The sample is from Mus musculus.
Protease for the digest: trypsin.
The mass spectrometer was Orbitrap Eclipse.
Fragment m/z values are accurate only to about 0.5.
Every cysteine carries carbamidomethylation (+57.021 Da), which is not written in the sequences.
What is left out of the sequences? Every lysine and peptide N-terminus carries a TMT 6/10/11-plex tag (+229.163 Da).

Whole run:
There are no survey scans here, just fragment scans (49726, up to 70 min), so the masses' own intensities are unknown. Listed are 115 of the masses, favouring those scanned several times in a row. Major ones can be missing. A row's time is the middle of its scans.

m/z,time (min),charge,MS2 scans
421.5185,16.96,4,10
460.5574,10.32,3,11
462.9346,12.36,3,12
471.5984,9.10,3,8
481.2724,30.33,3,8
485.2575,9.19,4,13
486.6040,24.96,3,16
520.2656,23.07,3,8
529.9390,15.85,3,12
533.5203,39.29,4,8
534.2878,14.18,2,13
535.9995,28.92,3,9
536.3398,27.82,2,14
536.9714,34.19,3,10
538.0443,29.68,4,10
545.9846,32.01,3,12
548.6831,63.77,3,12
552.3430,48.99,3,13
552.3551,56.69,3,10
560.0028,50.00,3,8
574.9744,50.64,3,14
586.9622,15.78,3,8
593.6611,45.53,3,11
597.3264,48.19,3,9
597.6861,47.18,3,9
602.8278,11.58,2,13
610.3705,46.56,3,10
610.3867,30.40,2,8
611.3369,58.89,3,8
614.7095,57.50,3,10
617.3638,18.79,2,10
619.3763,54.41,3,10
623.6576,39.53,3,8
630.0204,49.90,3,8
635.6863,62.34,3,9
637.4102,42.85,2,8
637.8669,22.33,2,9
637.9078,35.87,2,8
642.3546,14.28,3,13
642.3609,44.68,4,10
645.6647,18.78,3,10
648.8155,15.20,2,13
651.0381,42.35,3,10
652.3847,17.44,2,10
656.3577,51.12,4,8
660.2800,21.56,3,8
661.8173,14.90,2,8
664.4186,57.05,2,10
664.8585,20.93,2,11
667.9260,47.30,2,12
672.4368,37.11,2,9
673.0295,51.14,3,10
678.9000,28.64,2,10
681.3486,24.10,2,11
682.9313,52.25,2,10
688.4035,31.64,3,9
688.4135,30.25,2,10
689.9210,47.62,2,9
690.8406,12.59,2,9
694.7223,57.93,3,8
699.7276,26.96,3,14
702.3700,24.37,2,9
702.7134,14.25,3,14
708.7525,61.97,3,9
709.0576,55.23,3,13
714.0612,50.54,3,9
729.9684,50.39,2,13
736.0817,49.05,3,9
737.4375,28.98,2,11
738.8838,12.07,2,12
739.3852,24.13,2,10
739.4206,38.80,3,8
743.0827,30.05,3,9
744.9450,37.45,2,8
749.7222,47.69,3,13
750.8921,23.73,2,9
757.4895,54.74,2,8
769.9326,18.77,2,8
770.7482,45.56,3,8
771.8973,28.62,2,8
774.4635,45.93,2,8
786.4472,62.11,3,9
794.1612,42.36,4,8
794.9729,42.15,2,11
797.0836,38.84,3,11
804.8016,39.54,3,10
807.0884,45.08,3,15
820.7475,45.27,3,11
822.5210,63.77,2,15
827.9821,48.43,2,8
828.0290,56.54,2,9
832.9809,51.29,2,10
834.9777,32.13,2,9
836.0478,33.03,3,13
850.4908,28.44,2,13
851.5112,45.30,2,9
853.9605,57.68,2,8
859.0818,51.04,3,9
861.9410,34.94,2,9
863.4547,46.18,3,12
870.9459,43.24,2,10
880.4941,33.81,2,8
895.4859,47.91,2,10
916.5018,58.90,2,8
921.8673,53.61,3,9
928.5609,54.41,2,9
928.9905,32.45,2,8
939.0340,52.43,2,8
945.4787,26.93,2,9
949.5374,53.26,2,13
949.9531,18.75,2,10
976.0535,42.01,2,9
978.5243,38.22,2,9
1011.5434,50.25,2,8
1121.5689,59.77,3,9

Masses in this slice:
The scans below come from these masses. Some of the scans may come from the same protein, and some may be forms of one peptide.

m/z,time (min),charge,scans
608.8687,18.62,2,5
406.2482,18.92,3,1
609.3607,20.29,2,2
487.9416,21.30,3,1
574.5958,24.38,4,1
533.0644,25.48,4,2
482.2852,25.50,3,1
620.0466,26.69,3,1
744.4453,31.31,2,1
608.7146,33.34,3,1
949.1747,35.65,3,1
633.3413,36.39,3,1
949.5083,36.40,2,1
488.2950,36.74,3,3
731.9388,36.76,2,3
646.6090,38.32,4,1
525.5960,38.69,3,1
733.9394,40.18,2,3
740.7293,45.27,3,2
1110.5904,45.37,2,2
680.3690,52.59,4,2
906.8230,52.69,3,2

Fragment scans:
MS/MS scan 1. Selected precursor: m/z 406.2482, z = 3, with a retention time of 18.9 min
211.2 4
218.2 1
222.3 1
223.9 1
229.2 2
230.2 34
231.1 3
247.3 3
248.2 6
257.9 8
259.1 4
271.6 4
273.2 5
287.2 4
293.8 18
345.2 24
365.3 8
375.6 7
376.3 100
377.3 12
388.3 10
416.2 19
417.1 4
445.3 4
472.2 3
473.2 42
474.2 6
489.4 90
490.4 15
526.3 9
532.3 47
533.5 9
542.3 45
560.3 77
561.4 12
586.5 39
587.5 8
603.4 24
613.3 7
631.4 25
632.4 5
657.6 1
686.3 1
Rank 1: DAGSAPLK (confidence 99%)
From: Filamin-B (Flnb, Q80X90)
Peaks accounted for: y3(2+) 293.8, b1 345.2, y1 376.3, y1 isotope 377.3, a2 388.3, b2 416.2, b2 isotope 417.1, a3 445.3, b3 473.2, b3 isotope 474.2, y2 489.4, y2 isotope 490.4, b4-H2O 542.3, b4 560.3, b4 isotope 561.4, y3 586.5, y3 isotope 587.5, b5-H2O 613.3, b5 631.4, b5 isotope 632.4, y4 657.6

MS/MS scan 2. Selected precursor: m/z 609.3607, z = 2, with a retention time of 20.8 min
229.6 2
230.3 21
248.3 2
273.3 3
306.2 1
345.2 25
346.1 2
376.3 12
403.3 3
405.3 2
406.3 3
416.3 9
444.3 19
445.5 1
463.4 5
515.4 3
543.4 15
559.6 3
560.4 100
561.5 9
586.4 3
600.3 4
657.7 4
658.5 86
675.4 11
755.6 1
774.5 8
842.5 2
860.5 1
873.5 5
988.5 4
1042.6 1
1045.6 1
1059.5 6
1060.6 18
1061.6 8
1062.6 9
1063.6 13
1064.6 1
Rank 1: DVVDPSK (confidence 99%)
From: Filamin-B (Flnb, Q80X90)
Peaks accounted for: b1 345.2, y1 376.3, a2 416.3, b2 444.3, b2 isotope 445.5, y2 463.4, a3 515.4, b3 543.4, y3 560.4, y3 isotope 561.5, parent-H2O(2+) 600.3, b4 658.5, y4 675.4, y5 774.5, b6 842.5, y6 873.5

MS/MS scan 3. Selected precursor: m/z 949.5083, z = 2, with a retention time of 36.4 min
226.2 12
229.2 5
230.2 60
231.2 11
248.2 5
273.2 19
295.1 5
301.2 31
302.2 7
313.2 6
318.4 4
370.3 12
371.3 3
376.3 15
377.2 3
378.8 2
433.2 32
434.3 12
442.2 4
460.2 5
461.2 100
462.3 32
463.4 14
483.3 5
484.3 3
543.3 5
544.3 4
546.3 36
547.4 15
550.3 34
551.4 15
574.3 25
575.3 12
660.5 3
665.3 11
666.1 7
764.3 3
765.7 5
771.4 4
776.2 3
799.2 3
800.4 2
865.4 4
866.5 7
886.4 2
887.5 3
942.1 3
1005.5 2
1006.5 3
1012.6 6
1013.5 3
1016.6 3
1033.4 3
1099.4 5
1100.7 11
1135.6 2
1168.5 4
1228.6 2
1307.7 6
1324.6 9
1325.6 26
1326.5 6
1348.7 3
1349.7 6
Rank 1: ACIPQSFTVDSSK (confidence 99%)
From: Filamin-B (Flnb, Q80X90)
Peaks accounted for: a1 273.2, b1 301.2, y1 376.3, y1 isotope 377.2, a2 433.2, b2 461.2, b2 isotope 462.3, a3 546.3, y3 550.3, y3 isotope 551.4, b3 574.3, b3 isotope 575.3, y4 665.3, y5 764.3, a5 771.4, y6 865.4, b6 886.4, y7 1012.6, y7 isotope 1013.5, b7-NH3 1016.6, b7 1033.4, y10-NH3 1307.7, y10 1324.6, b10 1348.7

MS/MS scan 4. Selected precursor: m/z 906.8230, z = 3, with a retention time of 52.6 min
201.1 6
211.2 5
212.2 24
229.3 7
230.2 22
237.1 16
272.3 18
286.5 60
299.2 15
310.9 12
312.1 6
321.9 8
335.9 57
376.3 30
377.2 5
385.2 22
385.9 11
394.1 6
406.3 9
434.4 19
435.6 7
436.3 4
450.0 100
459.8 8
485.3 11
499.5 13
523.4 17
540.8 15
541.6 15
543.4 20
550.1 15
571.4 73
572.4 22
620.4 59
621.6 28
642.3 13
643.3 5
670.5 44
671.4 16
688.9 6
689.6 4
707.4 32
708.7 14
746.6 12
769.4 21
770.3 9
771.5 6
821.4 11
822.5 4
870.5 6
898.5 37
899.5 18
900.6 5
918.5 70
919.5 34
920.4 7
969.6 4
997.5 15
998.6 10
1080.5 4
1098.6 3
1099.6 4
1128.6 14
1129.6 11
Rank 1: GFHVVEVTYDDVPIPNSPFK (confidence 99%)
From: Filamin-B (Flnb, Q80X90)
Peaks accounted for: b3(2+) 286.5, y3(2+) 310.9, b4(2+) 335.9, y1 376.3, y1 isotope 377.2, b5(2+) 385.2, a2 406.3, b2 434.4, b6(2+) 450.0, y6(2+) 459.8, b7(2+) 499.5, y2 523.4, a3 543.4, b8(2+) 550.1, b3 571.4, b3 isotope 572.4, y3 620.4, y3 isotope 621.6, b4 670.5, b4 isotope 671.4, b10(2+) 688.9, y4 707.4, b11(2+) 746.6, b5 769.4, b5 isotope 770.3, y5 821.4, y5 isotope 822.5, b6 898.5, b6 isotope 899.5, y6 918.5, y6 isotope 919.5, a7 969.6, b7 997.5, b7 isotope 998.6, y8 1128.6, y8 isotope 1129.6

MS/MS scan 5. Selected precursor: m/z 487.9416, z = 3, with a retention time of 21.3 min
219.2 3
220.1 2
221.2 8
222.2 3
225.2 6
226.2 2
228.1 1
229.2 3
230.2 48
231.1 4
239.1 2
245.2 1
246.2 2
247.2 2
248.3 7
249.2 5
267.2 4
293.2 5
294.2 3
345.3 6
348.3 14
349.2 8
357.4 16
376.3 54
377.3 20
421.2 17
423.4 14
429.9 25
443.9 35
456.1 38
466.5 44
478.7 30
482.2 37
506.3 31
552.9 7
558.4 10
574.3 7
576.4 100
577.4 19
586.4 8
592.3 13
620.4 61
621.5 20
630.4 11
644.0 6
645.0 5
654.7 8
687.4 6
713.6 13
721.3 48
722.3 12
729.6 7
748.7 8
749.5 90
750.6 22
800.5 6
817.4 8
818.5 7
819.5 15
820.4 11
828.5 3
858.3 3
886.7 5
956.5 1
Rank 1: FENEHSLK (confidence 99%)
From: Keratin, type I cytoskeletal 23 (Krt23, Q99PS0) (or a close relative), a common contaminant
Peaks accounted for: y4-H2O(2+) 348.3, y4(2+) 357.4, y1 376.3, b5(2+) 443.9, parent-H2O(3+) 482.2, b2 506.3, y3-H2O 558.4, y3 576.4, y3 isotope 577.4, a3 592.3, b3 620.4, b3 isotope 621.5, b4 749.5, b4 isotope 750.6, y6 956.5

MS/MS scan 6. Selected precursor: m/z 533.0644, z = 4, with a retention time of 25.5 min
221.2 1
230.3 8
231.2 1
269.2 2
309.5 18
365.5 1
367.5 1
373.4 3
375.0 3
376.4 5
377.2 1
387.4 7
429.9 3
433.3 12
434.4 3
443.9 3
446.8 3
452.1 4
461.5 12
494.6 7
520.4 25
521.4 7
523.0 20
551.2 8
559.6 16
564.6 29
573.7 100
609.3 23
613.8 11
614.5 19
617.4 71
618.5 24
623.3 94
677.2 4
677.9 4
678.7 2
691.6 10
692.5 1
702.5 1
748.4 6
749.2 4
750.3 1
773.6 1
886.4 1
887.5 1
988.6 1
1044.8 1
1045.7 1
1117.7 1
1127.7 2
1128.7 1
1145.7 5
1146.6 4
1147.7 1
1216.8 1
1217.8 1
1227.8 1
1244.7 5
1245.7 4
Rank 1: KGEITGTVHMPSGK (confidence 99%)
From: Filamin-B (Flnb, Q80X90)
Peaks accounted for: y4(2+) 309.5, y1 376.4, y1 isotope 377.2, b3(2+) 387.4, y2 433.3, y2 isotope 434.4, b9(3+) 461.5, y3 520.4, y3 isotope 521.4, b6(2+) 523.0, a1 559.6, b7-H2O(2+) 564.6, b7(2+) 573.7, y4 617.4, y4 isotope 618.5, b8(2+) 623.3, b9(2+) 691.6, y5 748.4, b7 1145.7, b7 isotope 1146.6, b8 1244.7, b8 isotope 1245.7

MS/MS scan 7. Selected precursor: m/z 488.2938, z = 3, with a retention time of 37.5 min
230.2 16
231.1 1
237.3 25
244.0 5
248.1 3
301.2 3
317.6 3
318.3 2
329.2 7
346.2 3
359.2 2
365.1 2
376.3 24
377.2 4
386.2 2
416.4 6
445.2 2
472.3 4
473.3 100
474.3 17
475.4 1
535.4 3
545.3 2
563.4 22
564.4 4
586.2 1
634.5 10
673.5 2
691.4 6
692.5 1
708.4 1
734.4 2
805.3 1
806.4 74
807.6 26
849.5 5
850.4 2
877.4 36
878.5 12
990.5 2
Rank 1: VSFAGDAIPK (confidence 99%)
From: Filamin-B (Flnb, Q80X90)
Peaks accounted for: y2(2+) 237.3, a1 301.2, b1 329.2, b5(2+) 346.2, y1-NH3 359.2, y1 376.3, y1 isotope 377.2, b2 416.4, y2 473.3, y2 isotope 474.3, b3 563.4, b3 isotope 564.4, b4 634.5, b5 691.4, b5 isotope 692.5, b6 806.4, b6 isotope 807.6, b7 877.4, b7 isotope 878.5, b8 990.5

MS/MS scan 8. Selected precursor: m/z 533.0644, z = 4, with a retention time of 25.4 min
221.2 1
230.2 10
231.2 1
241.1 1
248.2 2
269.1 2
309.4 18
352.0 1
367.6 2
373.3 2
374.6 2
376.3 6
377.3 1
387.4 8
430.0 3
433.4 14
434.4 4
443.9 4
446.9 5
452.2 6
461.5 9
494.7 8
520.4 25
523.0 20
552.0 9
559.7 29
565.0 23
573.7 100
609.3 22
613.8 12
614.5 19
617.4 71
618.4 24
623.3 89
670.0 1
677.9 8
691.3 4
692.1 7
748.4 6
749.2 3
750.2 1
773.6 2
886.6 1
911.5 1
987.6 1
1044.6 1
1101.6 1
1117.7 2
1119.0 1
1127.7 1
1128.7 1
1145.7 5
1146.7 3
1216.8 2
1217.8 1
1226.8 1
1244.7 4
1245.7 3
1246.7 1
Same precursor as scan 6 and at about the same time. The peaks in common include that scan's b9(2+), b9(3+), y1, y2, y3, y4, y4(2+) and y5.
Rank 1: KGEITGTVHMPSGK (confidence 99%)
From: Filamin-B (Flnb, Q80X90)
Peaks accounted for: y4(2+) 309.4, y1 376.3, y1 isotope 377.3, b3(2+) 387.4, y2 433.4, y2 isotope 434.4, b9(3+) 461.5, y3 520.4, b6(2+) 523.0, b7(2+) 573.7, y4 617.4, y4 isotope 618.4, b8(2+) 623.3, b9(2+) 691.3, y5 748.4, y5 isotope 749.2, b3 773.6, b7 1145.7, b7 isotope 1146.7, b8 1244.7, b8 isotope 1245.7

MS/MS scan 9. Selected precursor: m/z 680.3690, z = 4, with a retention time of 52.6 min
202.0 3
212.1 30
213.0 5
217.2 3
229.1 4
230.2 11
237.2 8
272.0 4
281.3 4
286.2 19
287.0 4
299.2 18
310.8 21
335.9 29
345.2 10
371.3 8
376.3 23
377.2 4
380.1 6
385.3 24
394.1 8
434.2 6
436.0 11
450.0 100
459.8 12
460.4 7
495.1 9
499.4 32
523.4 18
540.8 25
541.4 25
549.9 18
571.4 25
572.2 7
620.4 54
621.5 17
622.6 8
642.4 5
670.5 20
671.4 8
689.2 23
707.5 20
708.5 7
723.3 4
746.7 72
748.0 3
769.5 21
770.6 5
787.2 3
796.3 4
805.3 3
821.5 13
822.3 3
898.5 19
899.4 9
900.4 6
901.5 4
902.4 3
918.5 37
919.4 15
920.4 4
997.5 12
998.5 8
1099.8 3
Same neutral mass as scan 4, at another charge and at about the same time. The peaks in common include that scan's y1, y2, y3, y3(2+), y4, y5, y6 and y6(2+).
Rank 1: GFHVVEVTYDDVPIPNSPFK (confidence 99%)
From: Filamin-B (Flnb, Q80X90)
Peaks accounted for: b3(2+) 286.2, y3(2+) 310.8, b4(2+) 335.9, y1 376.3, y1 isotope 377.2, b5(2+) 385.3, b2 434.2, b6(2+) 450.0, y6(2+) 459.8, b7(2+) 499.4, y2 523.4, b8(2+) 549.9, b3 571.4, b3 isotope 572.2, y3 620.4, y3 isotope 621.5, b4 670.5, b4 isotope 671.4, b10(2+) 689.2, y4 707.5, y4 isotope 708.5, b11(2+) 746.7, b5 769.5, b5 isotope 770.6, y5 821.5, y5 isotope 822.3, b6 898.5, b6 isotope 899.4, y6 918.5, y6 isotope 919.4, b7 or b16-H2O(2+) 997.5

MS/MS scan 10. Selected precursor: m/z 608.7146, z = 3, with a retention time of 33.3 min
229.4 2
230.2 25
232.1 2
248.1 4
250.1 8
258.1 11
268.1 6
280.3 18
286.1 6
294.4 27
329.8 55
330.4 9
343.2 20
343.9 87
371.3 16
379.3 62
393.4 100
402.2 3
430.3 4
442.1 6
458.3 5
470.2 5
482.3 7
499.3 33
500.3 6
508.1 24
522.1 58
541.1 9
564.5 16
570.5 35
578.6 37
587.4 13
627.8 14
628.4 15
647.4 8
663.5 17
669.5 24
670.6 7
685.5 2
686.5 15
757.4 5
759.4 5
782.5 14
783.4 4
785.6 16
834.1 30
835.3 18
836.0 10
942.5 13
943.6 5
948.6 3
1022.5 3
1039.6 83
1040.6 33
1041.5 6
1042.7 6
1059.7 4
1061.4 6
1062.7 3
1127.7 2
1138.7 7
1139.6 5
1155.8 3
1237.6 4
Rank 1: KVVPCLVAPVAGR (confidence 99%)
From: Filamin-B (Flnb, Q80X90)
Peaks accounted for: y2 232.1, b1(2+) 294.4, b2(2+) 343.9, b3(2+) 393.4, y4 402.2, y5-NH3 482.3, y5 499.3, y5 isotope 500.3, b5(2+) 522.1, b6(2+) 578.6, b1 587.4, b7(2+) 628.4, b8(2+) 663.5, y7 669.5, y7 isotope 670.6, b2 686.5, y8 782.5, y8 isotope 783.4, b3 785.6, y9 942.5, y9 isotope 943.6, y10-NH3 1022.5, y10 1039.6, y10 isotope 1040.6, b5 1042.7, y11 1138.7, y11 isotope 1139.6, b6 1155.8, y12 1237.6

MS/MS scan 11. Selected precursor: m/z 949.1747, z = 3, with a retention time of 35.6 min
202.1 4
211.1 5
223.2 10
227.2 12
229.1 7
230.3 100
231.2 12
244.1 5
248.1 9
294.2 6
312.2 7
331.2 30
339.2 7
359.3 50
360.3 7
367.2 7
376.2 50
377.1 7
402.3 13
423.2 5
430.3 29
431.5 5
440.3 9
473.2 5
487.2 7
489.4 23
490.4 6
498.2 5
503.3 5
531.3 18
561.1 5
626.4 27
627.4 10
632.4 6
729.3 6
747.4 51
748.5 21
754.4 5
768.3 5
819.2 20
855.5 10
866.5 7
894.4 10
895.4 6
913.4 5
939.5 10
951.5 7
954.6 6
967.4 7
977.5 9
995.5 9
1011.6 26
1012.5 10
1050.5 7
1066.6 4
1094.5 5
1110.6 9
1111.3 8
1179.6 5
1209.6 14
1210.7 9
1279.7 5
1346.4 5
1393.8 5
Rank 1: EATTDFTVDSRPLTQVGGDHIK (confidence 99%)
From: Filamin-B (Flnb, Q80X90)
Peaks accounted for: a1 331.2, b1 359.3, b1 isotope 360.3, y1 376.2, y1 isotope 377.1, a2 402.3, b2 430.3, b2 isotope 431.5, y2 489.4, y2 isotope 490.4, a3 503.3, b3 531.3, y3 626.4, y3 isotope 627.4, b4 632.4, b5-H2O 729.3, b5 747.4, b5 isotope 748.5, y13(2+) 819.2, y6 855.5, a6 866.5, b6 894.4, b6 isotope 895.4, y7 954.6, b7-H2O 977.5, b7 995.5, a8 1066.6, b8 1094.5, b19(2+) 1110.6, b9 1209.6, b9 isotope 1210.7, y11 1393.8

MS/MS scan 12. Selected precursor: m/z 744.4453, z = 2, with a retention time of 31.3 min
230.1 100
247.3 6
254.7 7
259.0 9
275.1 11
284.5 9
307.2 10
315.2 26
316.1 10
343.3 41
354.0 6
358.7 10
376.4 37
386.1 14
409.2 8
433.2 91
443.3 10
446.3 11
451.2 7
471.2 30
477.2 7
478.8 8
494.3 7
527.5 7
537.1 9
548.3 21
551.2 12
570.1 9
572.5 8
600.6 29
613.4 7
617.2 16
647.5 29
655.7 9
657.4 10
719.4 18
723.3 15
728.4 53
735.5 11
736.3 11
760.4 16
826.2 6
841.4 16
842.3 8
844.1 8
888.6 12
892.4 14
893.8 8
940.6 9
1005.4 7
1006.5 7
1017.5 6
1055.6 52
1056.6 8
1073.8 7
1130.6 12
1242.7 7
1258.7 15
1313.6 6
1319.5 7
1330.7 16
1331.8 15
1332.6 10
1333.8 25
Rank 1: LQEQIVDGK (confidence 99%)
From: Keratin, type I cytoskeletal 23 (Krt23, Q99PS0) (or a close relative), a common contaminant
Peaks accounted for: a1 315.2, b1 343.3, y1 376.4, y2 433.2, a2 443.3, b2 471.2, y3 548.3, a3 572.5, y4 647.5, b4 728.4, parent-H2O(2+) 735.5, y5 760.4, b5 841.4, b5 isotope 842.3, y6 888.6, b6 940.6, y7 1017.5, b7 1055.6, b7 isotope 1056.6

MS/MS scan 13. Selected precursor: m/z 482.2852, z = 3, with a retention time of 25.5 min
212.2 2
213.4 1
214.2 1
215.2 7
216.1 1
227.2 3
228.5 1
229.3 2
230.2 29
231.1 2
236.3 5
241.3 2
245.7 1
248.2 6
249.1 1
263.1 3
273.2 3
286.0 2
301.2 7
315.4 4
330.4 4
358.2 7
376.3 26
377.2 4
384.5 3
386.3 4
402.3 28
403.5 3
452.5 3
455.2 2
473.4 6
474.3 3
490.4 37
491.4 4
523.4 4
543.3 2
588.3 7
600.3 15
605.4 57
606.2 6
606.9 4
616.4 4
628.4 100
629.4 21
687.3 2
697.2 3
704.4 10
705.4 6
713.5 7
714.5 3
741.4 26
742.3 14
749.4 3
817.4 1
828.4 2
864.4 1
Rank 1: ATPEIVDNK (confidence 99%)
From: Filamin-B (Flnb, Q80X90)
Peaks accounted for: a1 273.2, b1 301.2, y1 376.3, y1 isotope 377.2, b2 402.3, b2 isotope 403.5, y2 490.4, y2 isotope 491.4, y3-NH3 588.3, y3 605.4, y3 isotope 606.2, b4 628.4, b4 isotope 629.4, y4 704.4, b5 741.4, b5 isotope 742.3

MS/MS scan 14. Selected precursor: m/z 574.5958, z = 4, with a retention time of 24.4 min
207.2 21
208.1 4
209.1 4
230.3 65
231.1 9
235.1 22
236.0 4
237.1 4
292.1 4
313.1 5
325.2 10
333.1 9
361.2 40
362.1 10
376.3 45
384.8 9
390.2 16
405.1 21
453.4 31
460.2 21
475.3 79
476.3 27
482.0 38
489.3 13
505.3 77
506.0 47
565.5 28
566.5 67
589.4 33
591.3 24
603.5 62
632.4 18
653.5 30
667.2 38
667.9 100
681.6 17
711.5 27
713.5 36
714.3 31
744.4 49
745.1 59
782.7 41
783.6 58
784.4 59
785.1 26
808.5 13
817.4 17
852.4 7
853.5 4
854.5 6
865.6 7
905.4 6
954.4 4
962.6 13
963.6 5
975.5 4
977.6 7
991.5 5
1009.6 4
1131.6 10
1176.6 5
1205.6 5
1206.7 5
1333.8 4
Rank 1: CVYKPVQPGPHVVK (confidence 99%)
From: Filamin-B (Flnb, Q80X90)
Peaks accounted for: y1 376.3, b1 390.2, y5(2+) 405.1, y2 475.3, y2 isotope 476.3, y7(2+) 482.0, b2 489.3, b4(2+) 505.3, b6(2+) or y12(3+) 603.5, b7(2+) 667.9, y4 711.5, b9(2+) 744.4, y5 808.5, b11-H2O(2+) 852.4, y6 865.6, y7 962.6, y7 isotope 963.6, b4-H2O 991.5, b4 1009.6, b6 1205.6, b7 1333.8

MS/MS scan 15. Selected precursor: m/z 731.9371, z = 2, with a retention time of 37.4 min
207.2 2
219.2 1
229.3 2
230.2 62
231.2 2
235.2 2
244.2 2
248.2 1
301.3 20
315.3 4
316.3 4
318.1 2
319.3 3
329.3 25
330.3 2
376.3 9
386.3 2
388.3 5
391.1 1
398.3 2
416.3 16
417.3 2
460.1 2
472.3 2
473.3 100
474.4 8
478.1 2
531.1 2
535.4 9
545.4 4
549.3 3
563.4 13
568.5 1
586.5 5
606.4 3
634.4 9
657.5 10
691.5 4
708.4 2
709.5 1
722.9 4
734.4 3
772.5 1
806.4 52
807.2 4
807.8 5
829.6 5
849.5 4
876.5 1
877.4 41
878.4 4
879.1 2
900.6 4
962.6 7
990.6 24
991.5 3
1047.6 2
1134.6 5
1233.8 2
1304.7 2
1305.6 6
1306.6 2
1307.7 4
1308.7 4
The same neutral mass as scan 7, in a different charge state and at about the same time. Recurring here: that scan's b3, b4, b5, b6, b7, b8, y1 and y2.
Rank 1: VSFAGDAIPK (confidence 99%)
From: Filamin-B (Flnb, Q80X90)
Peaks accounted for: a1 301.3, b1 329.3, y1 376.3, a2 388.3, b2-H2O 398.3, b2 416.3, b2 isotope 417.3, y2 473.3, y2 isotope 474.4, a3 535.4, b3-H2O 545.4, b3 563.4, y3 586.5, a4 606.4, b4 634.4, y4 657.5, b5 691.5, parent-H2O(2+) 722.9, b6 806.4, y6 829.6, a7 849.5, b7 877.4, b7 isotope 878.4, y7 900.6, a8 962.6, b8 990.6, b8 isotope 991.5, y8 1047.6, y9 1134.6

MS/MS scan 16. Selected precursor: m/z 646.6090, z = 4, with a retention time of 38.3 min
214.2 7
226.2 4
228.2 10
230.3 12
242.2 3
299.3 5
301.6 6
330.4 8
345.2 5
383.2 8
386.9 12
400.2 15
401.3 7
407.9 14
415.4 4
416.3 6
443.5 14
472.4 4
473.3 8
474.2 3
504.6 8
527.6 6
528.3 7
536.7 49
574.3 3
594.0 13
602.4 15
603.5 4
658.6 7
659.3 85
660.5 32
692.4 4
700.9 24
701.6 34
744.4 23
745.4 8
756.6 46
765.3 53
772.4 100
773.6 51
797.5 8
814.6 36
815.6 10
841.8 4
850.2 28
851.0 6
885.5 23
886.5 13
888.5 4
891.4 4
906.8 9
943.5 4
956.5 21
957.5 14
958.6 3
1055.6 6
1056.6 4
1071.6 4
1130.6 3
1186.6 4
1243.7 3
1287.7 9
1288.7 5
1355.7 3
Rank 1: DAGEGLLAVQITDQEGKPQR (confidence 99%)
From: Filamin-B (Flnb, Q80X90)
Peaks accounted for: b1 345.2, y3-NH3 383.2, b6(2+) 386.9, y3 400.2, y5(2+) 407.9, b2 416.3, b7(2+) 443.5, y6(2+) 472.4, b3 473.3, b3 isotope 474.2, y7(2+) 536.7, a4 574.3, y8(2+) 594.0, b4 602.4, b4 isotope 603.5, b5 659.3, y10(2+) 700.9, a6 744.4, y11(2+) 765.3, b6 772.4, b6 isotope 773.6, y5-NH3 797.5, y12(2+) or y5 814.6, y13(2+) 850.2, b7 885.5, b7 isotope 886.5, y14(2+) 906.8, y6 943.5, b8 956.5, b8 isotope 957.5, b9 1055.6, b9 isotope 1056.6, y7 1071.6, y8 1186.6, y9 1287.7, y9 isotope 1288.7

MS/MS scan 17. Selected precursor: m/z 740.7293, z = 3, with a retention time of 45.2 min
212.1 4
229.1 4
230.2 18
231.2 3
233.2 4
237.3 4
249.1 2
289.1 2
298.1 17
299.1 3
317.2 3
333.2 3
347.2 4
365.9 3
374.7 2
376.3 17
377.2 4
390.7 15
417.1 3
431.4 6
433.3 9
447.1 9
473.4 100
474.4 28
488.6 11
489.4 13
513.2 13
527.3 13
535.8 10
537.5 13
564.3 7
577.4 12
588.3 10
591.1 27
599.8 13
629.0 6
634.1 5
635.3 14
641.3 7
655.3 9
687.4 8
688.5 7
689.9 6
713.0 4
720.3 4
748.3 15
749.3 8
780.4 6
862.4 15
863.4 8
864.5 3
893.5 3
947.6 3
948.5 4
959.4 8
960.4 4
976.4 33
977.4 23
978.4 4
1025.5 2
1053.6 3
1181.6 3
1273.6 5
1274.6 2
Rank 1: SGCTINNPAEFIVDPK (confidence 99%)
From: Filamin-B (Flnb, Q80X90)
Peaks accounted for: a1 289.1, b1 317.2, y1 376.3, y1 isotope 377.2, y2 473.4, y2 isotope 474.4, b8(2+) 537.5, y3 588.3, b4 635.3, y4 687.4, a5 720.3, b5 748.3, b5 isotope 749.3, b6 862.4, b6 isotope 863.4, y6 947.6, a7 948.5, b7-NH3 959.4, b7-NH3 isotope 960.4, b7 976.4, b7 isotope 977.4, b10 1273.6, b10 isotope 1274.6

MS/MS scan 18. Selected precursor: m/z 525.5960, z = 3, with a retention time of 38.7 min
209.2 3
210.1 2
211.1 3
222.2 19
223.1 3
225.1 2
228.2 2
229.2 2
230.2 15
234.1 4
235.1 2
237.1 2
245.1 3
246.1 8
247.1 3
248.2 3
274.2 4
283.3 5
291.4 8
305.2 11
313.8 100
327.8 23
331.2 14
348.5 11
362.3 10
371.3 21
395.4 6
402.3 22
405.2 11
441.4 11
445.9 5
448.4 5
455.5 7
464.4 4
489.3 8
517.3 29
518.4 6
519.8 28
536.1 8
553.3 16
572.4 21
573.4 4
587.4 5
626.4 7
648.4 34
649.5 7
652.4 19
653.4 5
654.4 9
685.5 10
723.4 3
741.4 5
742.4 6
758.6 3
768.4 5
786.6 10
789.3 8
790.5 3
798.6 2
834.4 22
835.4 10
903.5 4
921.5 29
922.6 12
Rank 1: TWHSWMDNIR (confidence 99%)
From: Valine--tRNA ligase (Vars1, Q9Z1Q9)
Peaks accounted for: b3(2+) 327.8, b1 331.2, b4(2+) 371.3, y3 402.3, b5(2+) 464.4, a2 489.3, y4 or b2 517.3, parent-H2O(3+) 519.8, b7(2+) 587.4, a3 626.4, y5 648.4, y5 isotope 649.5, b3 654.4, b4-H2O 723.4, b4 741.4, y6 834.4, y6 isotope 835.4, y7-H2O 903.5, y7 921.5, y7 isotope 922.6

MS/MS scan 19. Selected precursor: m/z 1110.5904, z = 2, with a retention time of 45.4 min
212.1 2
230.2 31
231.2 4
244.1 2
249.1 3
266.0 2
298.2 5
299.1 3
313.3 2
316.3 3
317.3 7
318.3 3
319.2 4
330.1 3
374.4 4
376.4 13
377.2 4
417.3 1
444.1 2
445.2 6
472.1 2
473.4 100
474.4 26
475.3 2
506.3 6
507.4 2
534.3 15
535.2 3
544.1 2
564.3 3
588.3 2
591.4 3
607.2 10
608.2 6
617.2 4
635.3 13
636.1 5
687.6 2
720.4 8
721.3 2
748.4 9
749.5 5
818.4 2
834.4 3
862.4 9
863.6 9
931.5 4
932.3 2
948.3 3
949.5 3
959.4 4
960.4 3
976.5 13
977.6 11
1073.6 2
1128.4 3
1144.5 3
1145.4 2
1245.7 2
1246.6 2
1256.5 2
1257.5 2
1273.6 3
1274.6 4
Same neutral mass as scan 17, in a different charge state and at about the same time. Shared peaks include scan 17's b4, b5, b6, b7, b10, y1, y2 and y3.
Rank 1: SGCTINNPAEFIVDPK (confidence 99%)
From: Filamin-B (Flnb, Q80X90)
Peaks accounted for: b1 317.3, b2 374.4, y1 376.4, y1 isotope 377.2, y2 473.4, y2 isotope 474.4, a3 506.3, b3 534.3, b3 isotope 535.2, y3 588.3, a4 607.2, b4 635.3, b4 isotope 636.1, a5 720.4, b5 748.4, b5 isotope 749.5, a6 834.4, b6 862.4, b7-NH3 959.4, b7 976.5, b8 1073.6, b9 1144.5, b9 isotope 1145.4, b10 1273.6

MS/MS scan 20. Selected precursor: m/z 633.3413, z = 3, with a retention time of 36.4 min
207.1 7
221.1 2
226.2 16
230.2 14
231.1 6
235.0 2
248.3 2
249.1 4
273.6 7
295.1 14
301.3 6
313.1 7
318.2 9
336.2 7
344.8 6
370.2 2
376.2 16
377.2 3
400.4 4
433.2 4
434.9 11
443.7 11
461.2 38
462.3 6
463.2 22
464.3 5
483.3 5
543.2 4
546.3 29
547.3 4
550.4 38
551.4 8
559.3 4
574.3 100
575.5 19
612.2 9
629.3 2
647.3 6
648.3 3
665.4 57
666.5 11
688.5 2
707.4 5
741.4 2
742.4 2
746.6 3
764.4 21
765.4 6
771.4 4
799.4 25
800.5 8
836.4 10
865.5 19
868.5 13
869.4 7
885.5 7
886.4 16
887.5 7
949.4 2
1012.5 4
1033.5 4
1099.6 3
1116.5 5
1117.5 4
The same neutral mass as scan 3, in a different charge state and at about the same time. Shared peaks include that scan's b3, b6, b7, y1, y4, y5, y6 and y7.
Rank 1: ACIPQSFTVDSSK (confidence 99%)
From: Filamin-B (Flnb, Q80X90)
Peaks accounted for: b1 301.3, y1 376.2, y1 isotope 377.2, b6-H2O(2+) 434.9, b6(2+) 443.7, b2 461.2, b2 isotope 462.3, y2 463.2, y2 isotope 464.3, a3 546.3, y3 or y8(2+) 550.4, b3 574.3, b3 isotope 575.5, y4 665.4, y4 isotope 666.5, y5 764.4, y5 isotope 765.4, a5 771.4, b5 or y12(2+) 799.4, y6 865.5, b6-H2O 868.5, b6 886.4, b6 isotope 887.5, y7 1012.5, b7 1033.5, y8 1099.6

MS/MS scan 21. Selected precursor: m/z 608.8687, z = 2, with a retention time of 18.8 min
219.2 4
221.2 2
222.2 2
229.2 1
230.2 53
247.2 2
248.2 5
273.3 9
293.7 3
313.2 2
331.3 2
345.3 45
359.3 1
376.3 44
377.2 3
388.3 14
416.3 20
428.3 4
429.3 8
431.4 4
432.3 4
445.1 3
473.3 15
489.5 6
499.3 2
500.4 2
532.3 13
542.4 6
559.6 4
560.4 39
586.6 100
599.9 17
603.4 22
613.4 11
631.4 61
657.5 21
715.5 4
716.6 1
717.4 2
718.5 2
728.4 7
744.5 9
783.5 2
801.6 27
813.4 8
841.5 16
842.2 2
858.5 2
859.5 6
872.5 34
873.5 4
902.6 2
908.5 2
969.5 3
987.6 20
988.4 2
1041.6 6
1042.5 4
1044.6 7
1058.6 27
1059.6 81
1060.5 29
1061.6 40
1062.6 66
Same neutral mass as scan 1, in a different charge state and at about the same time. Shared peaks include scan 1's b2, b3, b4, b5, y1, y2, y3 and y4.
Rank 1: DAGSAPLK (confidence 99%)
From: Filamin-B (Flnb, Q80X90)
Peaks accounted for: b1 345.3, y1 376.3, y1 isotope 377.2, a2 388.3, b2 416.3, b3 473.3, y2 489.5, a4 532.3, b4-H2O 542.4, b4 560.4, y3 586.6, parent-H2O(2+) 599.9, a5 603.4, b5-H2O 613.4, b5 631.4, y4 657.5, b6 728.4, y5 744.5, y6 801.6, a7 813.4, b7 841.5, y7 872.5, y7 isotope 873.5

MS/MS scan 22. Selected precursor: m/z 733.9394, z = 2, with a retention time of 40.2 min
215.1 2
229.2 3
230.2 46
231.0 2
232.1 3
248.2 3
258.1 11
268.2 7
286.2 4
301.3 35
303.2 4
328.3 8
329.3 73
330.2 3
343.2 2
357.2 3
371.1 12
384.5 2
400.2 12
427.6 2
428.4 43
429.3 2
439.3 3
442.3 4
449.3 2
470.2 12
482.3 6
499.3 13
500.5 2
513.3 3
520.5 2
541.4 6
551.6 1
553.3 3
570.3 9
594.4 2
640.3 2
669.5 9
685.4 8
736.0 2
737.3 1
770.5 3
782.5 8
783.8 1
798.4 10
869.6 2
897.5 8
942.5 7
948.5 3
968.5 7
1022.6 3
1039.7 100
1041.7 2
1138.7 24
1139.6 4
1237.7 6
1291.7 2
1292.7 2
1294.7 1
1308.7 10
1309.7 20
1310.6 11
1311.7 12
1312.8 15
Relative to scan 10, the neutral mass is about 357.26 Da lighter. Shared peaks include scan 10's y2, y5, y7, y8, y9, y10 and y11. Shifted by that mass: that scan's b2 to 329.3 (b1 here), b3 to 428.4 (b2 here), b5 to 685.4 (b4 here), b6 to 798.4 (b5 here).
Rank 1: VVPCLVAPVAGR (confidence 99%)
From: Filamin-B (Flnb, Q80X90)
Peaks accounted for: y2-NH3 215.1, y2 232.1, y3-NH3 286.2, a1 301.3, y3 303.2, b1 329.3, a2 400.2, b2 428.4, b2 isotope 429.3, y5-NH3 482.3, y5 499.3, y6-NH3 553.3, y6 570.3, y7 669.5, b4 685.4, a5 770.5, y8 782.5, b5 798.4, b6 897.5, y9 942.5, b7 968.5, y10-NH3 1022.6, y10 1039.7, y11 1138.7, y11 isotope 1139.6, b11 1292.7

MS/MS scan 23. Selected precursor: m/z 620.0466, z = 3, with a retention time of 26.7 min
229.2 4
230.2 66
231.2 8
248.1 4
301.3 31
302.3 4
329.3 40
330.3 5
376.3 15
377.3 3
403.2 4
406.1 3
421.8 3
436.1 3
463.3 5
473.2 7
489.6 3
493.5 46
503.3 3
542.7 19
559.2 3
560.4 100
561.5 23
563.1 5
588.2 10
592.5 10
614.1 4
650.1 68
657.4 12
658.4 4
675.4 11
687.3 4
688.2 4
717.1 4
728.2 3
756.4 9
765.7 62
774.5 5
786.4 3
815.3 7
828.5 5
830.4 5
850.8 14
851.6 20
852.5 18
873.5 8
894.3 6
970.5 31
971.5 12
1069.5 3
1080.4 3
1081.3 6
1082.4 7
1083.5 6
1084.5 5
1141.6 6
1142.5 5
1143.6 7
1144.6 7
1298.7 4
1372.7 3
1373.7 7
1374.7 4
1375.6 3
Relative to scan 2, the neutral mass is about 640.41 Da heavier. Shared peaks include scan 2's y1, y2, y3, y4, y5 and y6. Moved by the same mass: that scan's b4 to 1298.7 (b8 here).
Rank 1: VPSKDVVDPSK (confidence 99%)
From: Filamin-B (Flnb, Q80X90)
Peaks accounted for: a1 301.3, b1 329.3, y1 376.3, y1 isotope 377.3, y2 463.3, b5(2+) 493.5, b6(2+) 542.7, y3 560.4, y3 isotope 561.5, b7(2+) 592.5, b8(2+) 650.1, y4-H2O 657.4, y4 675.4, y9(2+) 717.1, y5-H2O or y10-H2O(2+) 756.4, y10(2+) 765.7, y5 774.5, y6 873.5, b8 1298.7

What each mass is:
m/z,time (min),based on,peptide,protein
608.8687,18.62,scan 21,DAGSAPLK,Flnb
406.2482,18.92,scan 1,DAGSAPLK,Flnb
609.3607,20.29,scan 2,DVVDPSK,Flnb
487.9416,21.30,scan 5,FENEHSLK,"Krt23 (or a close relative), a contaminant"
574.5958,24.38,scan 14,CVYKPVQPGPHVVK,Flnb
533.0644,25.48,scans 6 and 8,KGEITGTVHMPSGK,Flnb
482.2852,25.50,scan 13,ATPEIVDNK,Flnb
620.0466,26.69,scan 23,VPSKDVVDPSK,Flnb
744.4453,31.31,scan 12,LQEQIVDGK,"Krt23 (or a close relative), a contaminant"
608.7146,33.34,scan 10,KVVPCLVAPVAGR,Flnb
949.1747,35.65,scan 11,EATTDFTVDSRPLTQVGGDHIK,Flnb
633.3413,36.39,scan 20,ACIPQSFTVDSSK,Flnb
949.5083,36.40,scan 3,ACIPQSFTVDSSK,Flnb
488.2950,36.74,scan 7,VSFAGDAIPK,Flnb
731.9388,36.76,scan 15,VSFAGDAIPK,Flnb
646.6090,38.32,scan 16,DAGEGLLAVQITDQEGKPQR,Flnb
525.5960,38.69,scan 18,TWHSWMDNIR,Vars1
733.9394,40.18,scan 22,VVPCLVAPVAGR,Flnb
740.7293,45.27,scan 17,SGCTINNPAEFIVDPK,Flnb
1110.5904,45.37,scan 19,SGCTINNPAEFIVDPK,Flnb
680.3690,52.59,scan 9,GFHVVEVTYDDVPIPNSPFK,Flnb
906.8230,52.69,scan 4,GFHVVEVTYDDVPIPNSPFK,Flnb

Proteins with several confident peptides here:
- Scans 1, 2, 3, 4, 6, 7, 8, 9, 10, 11, 13, 14, 15, 16, 17, 19, 20, 21, 22 and 23: 14 peptides of Filamin-B (Flnb, Q80X90). These scans cover residues 416-439, 658-681, 987-999, 1246-1267, 1300-1319, 1413-1423, 1437-1449, 1546-1565, 1757-1770 and 1772-1780 of its 2602 residues.
- Scans 5 and 12: 2 peptides of Keratin, type I cytoskeletal 23 (Krt23, Q99PS0), a common contaminant. These scans cover residues 129-137 and 161-168 of its 422 residues.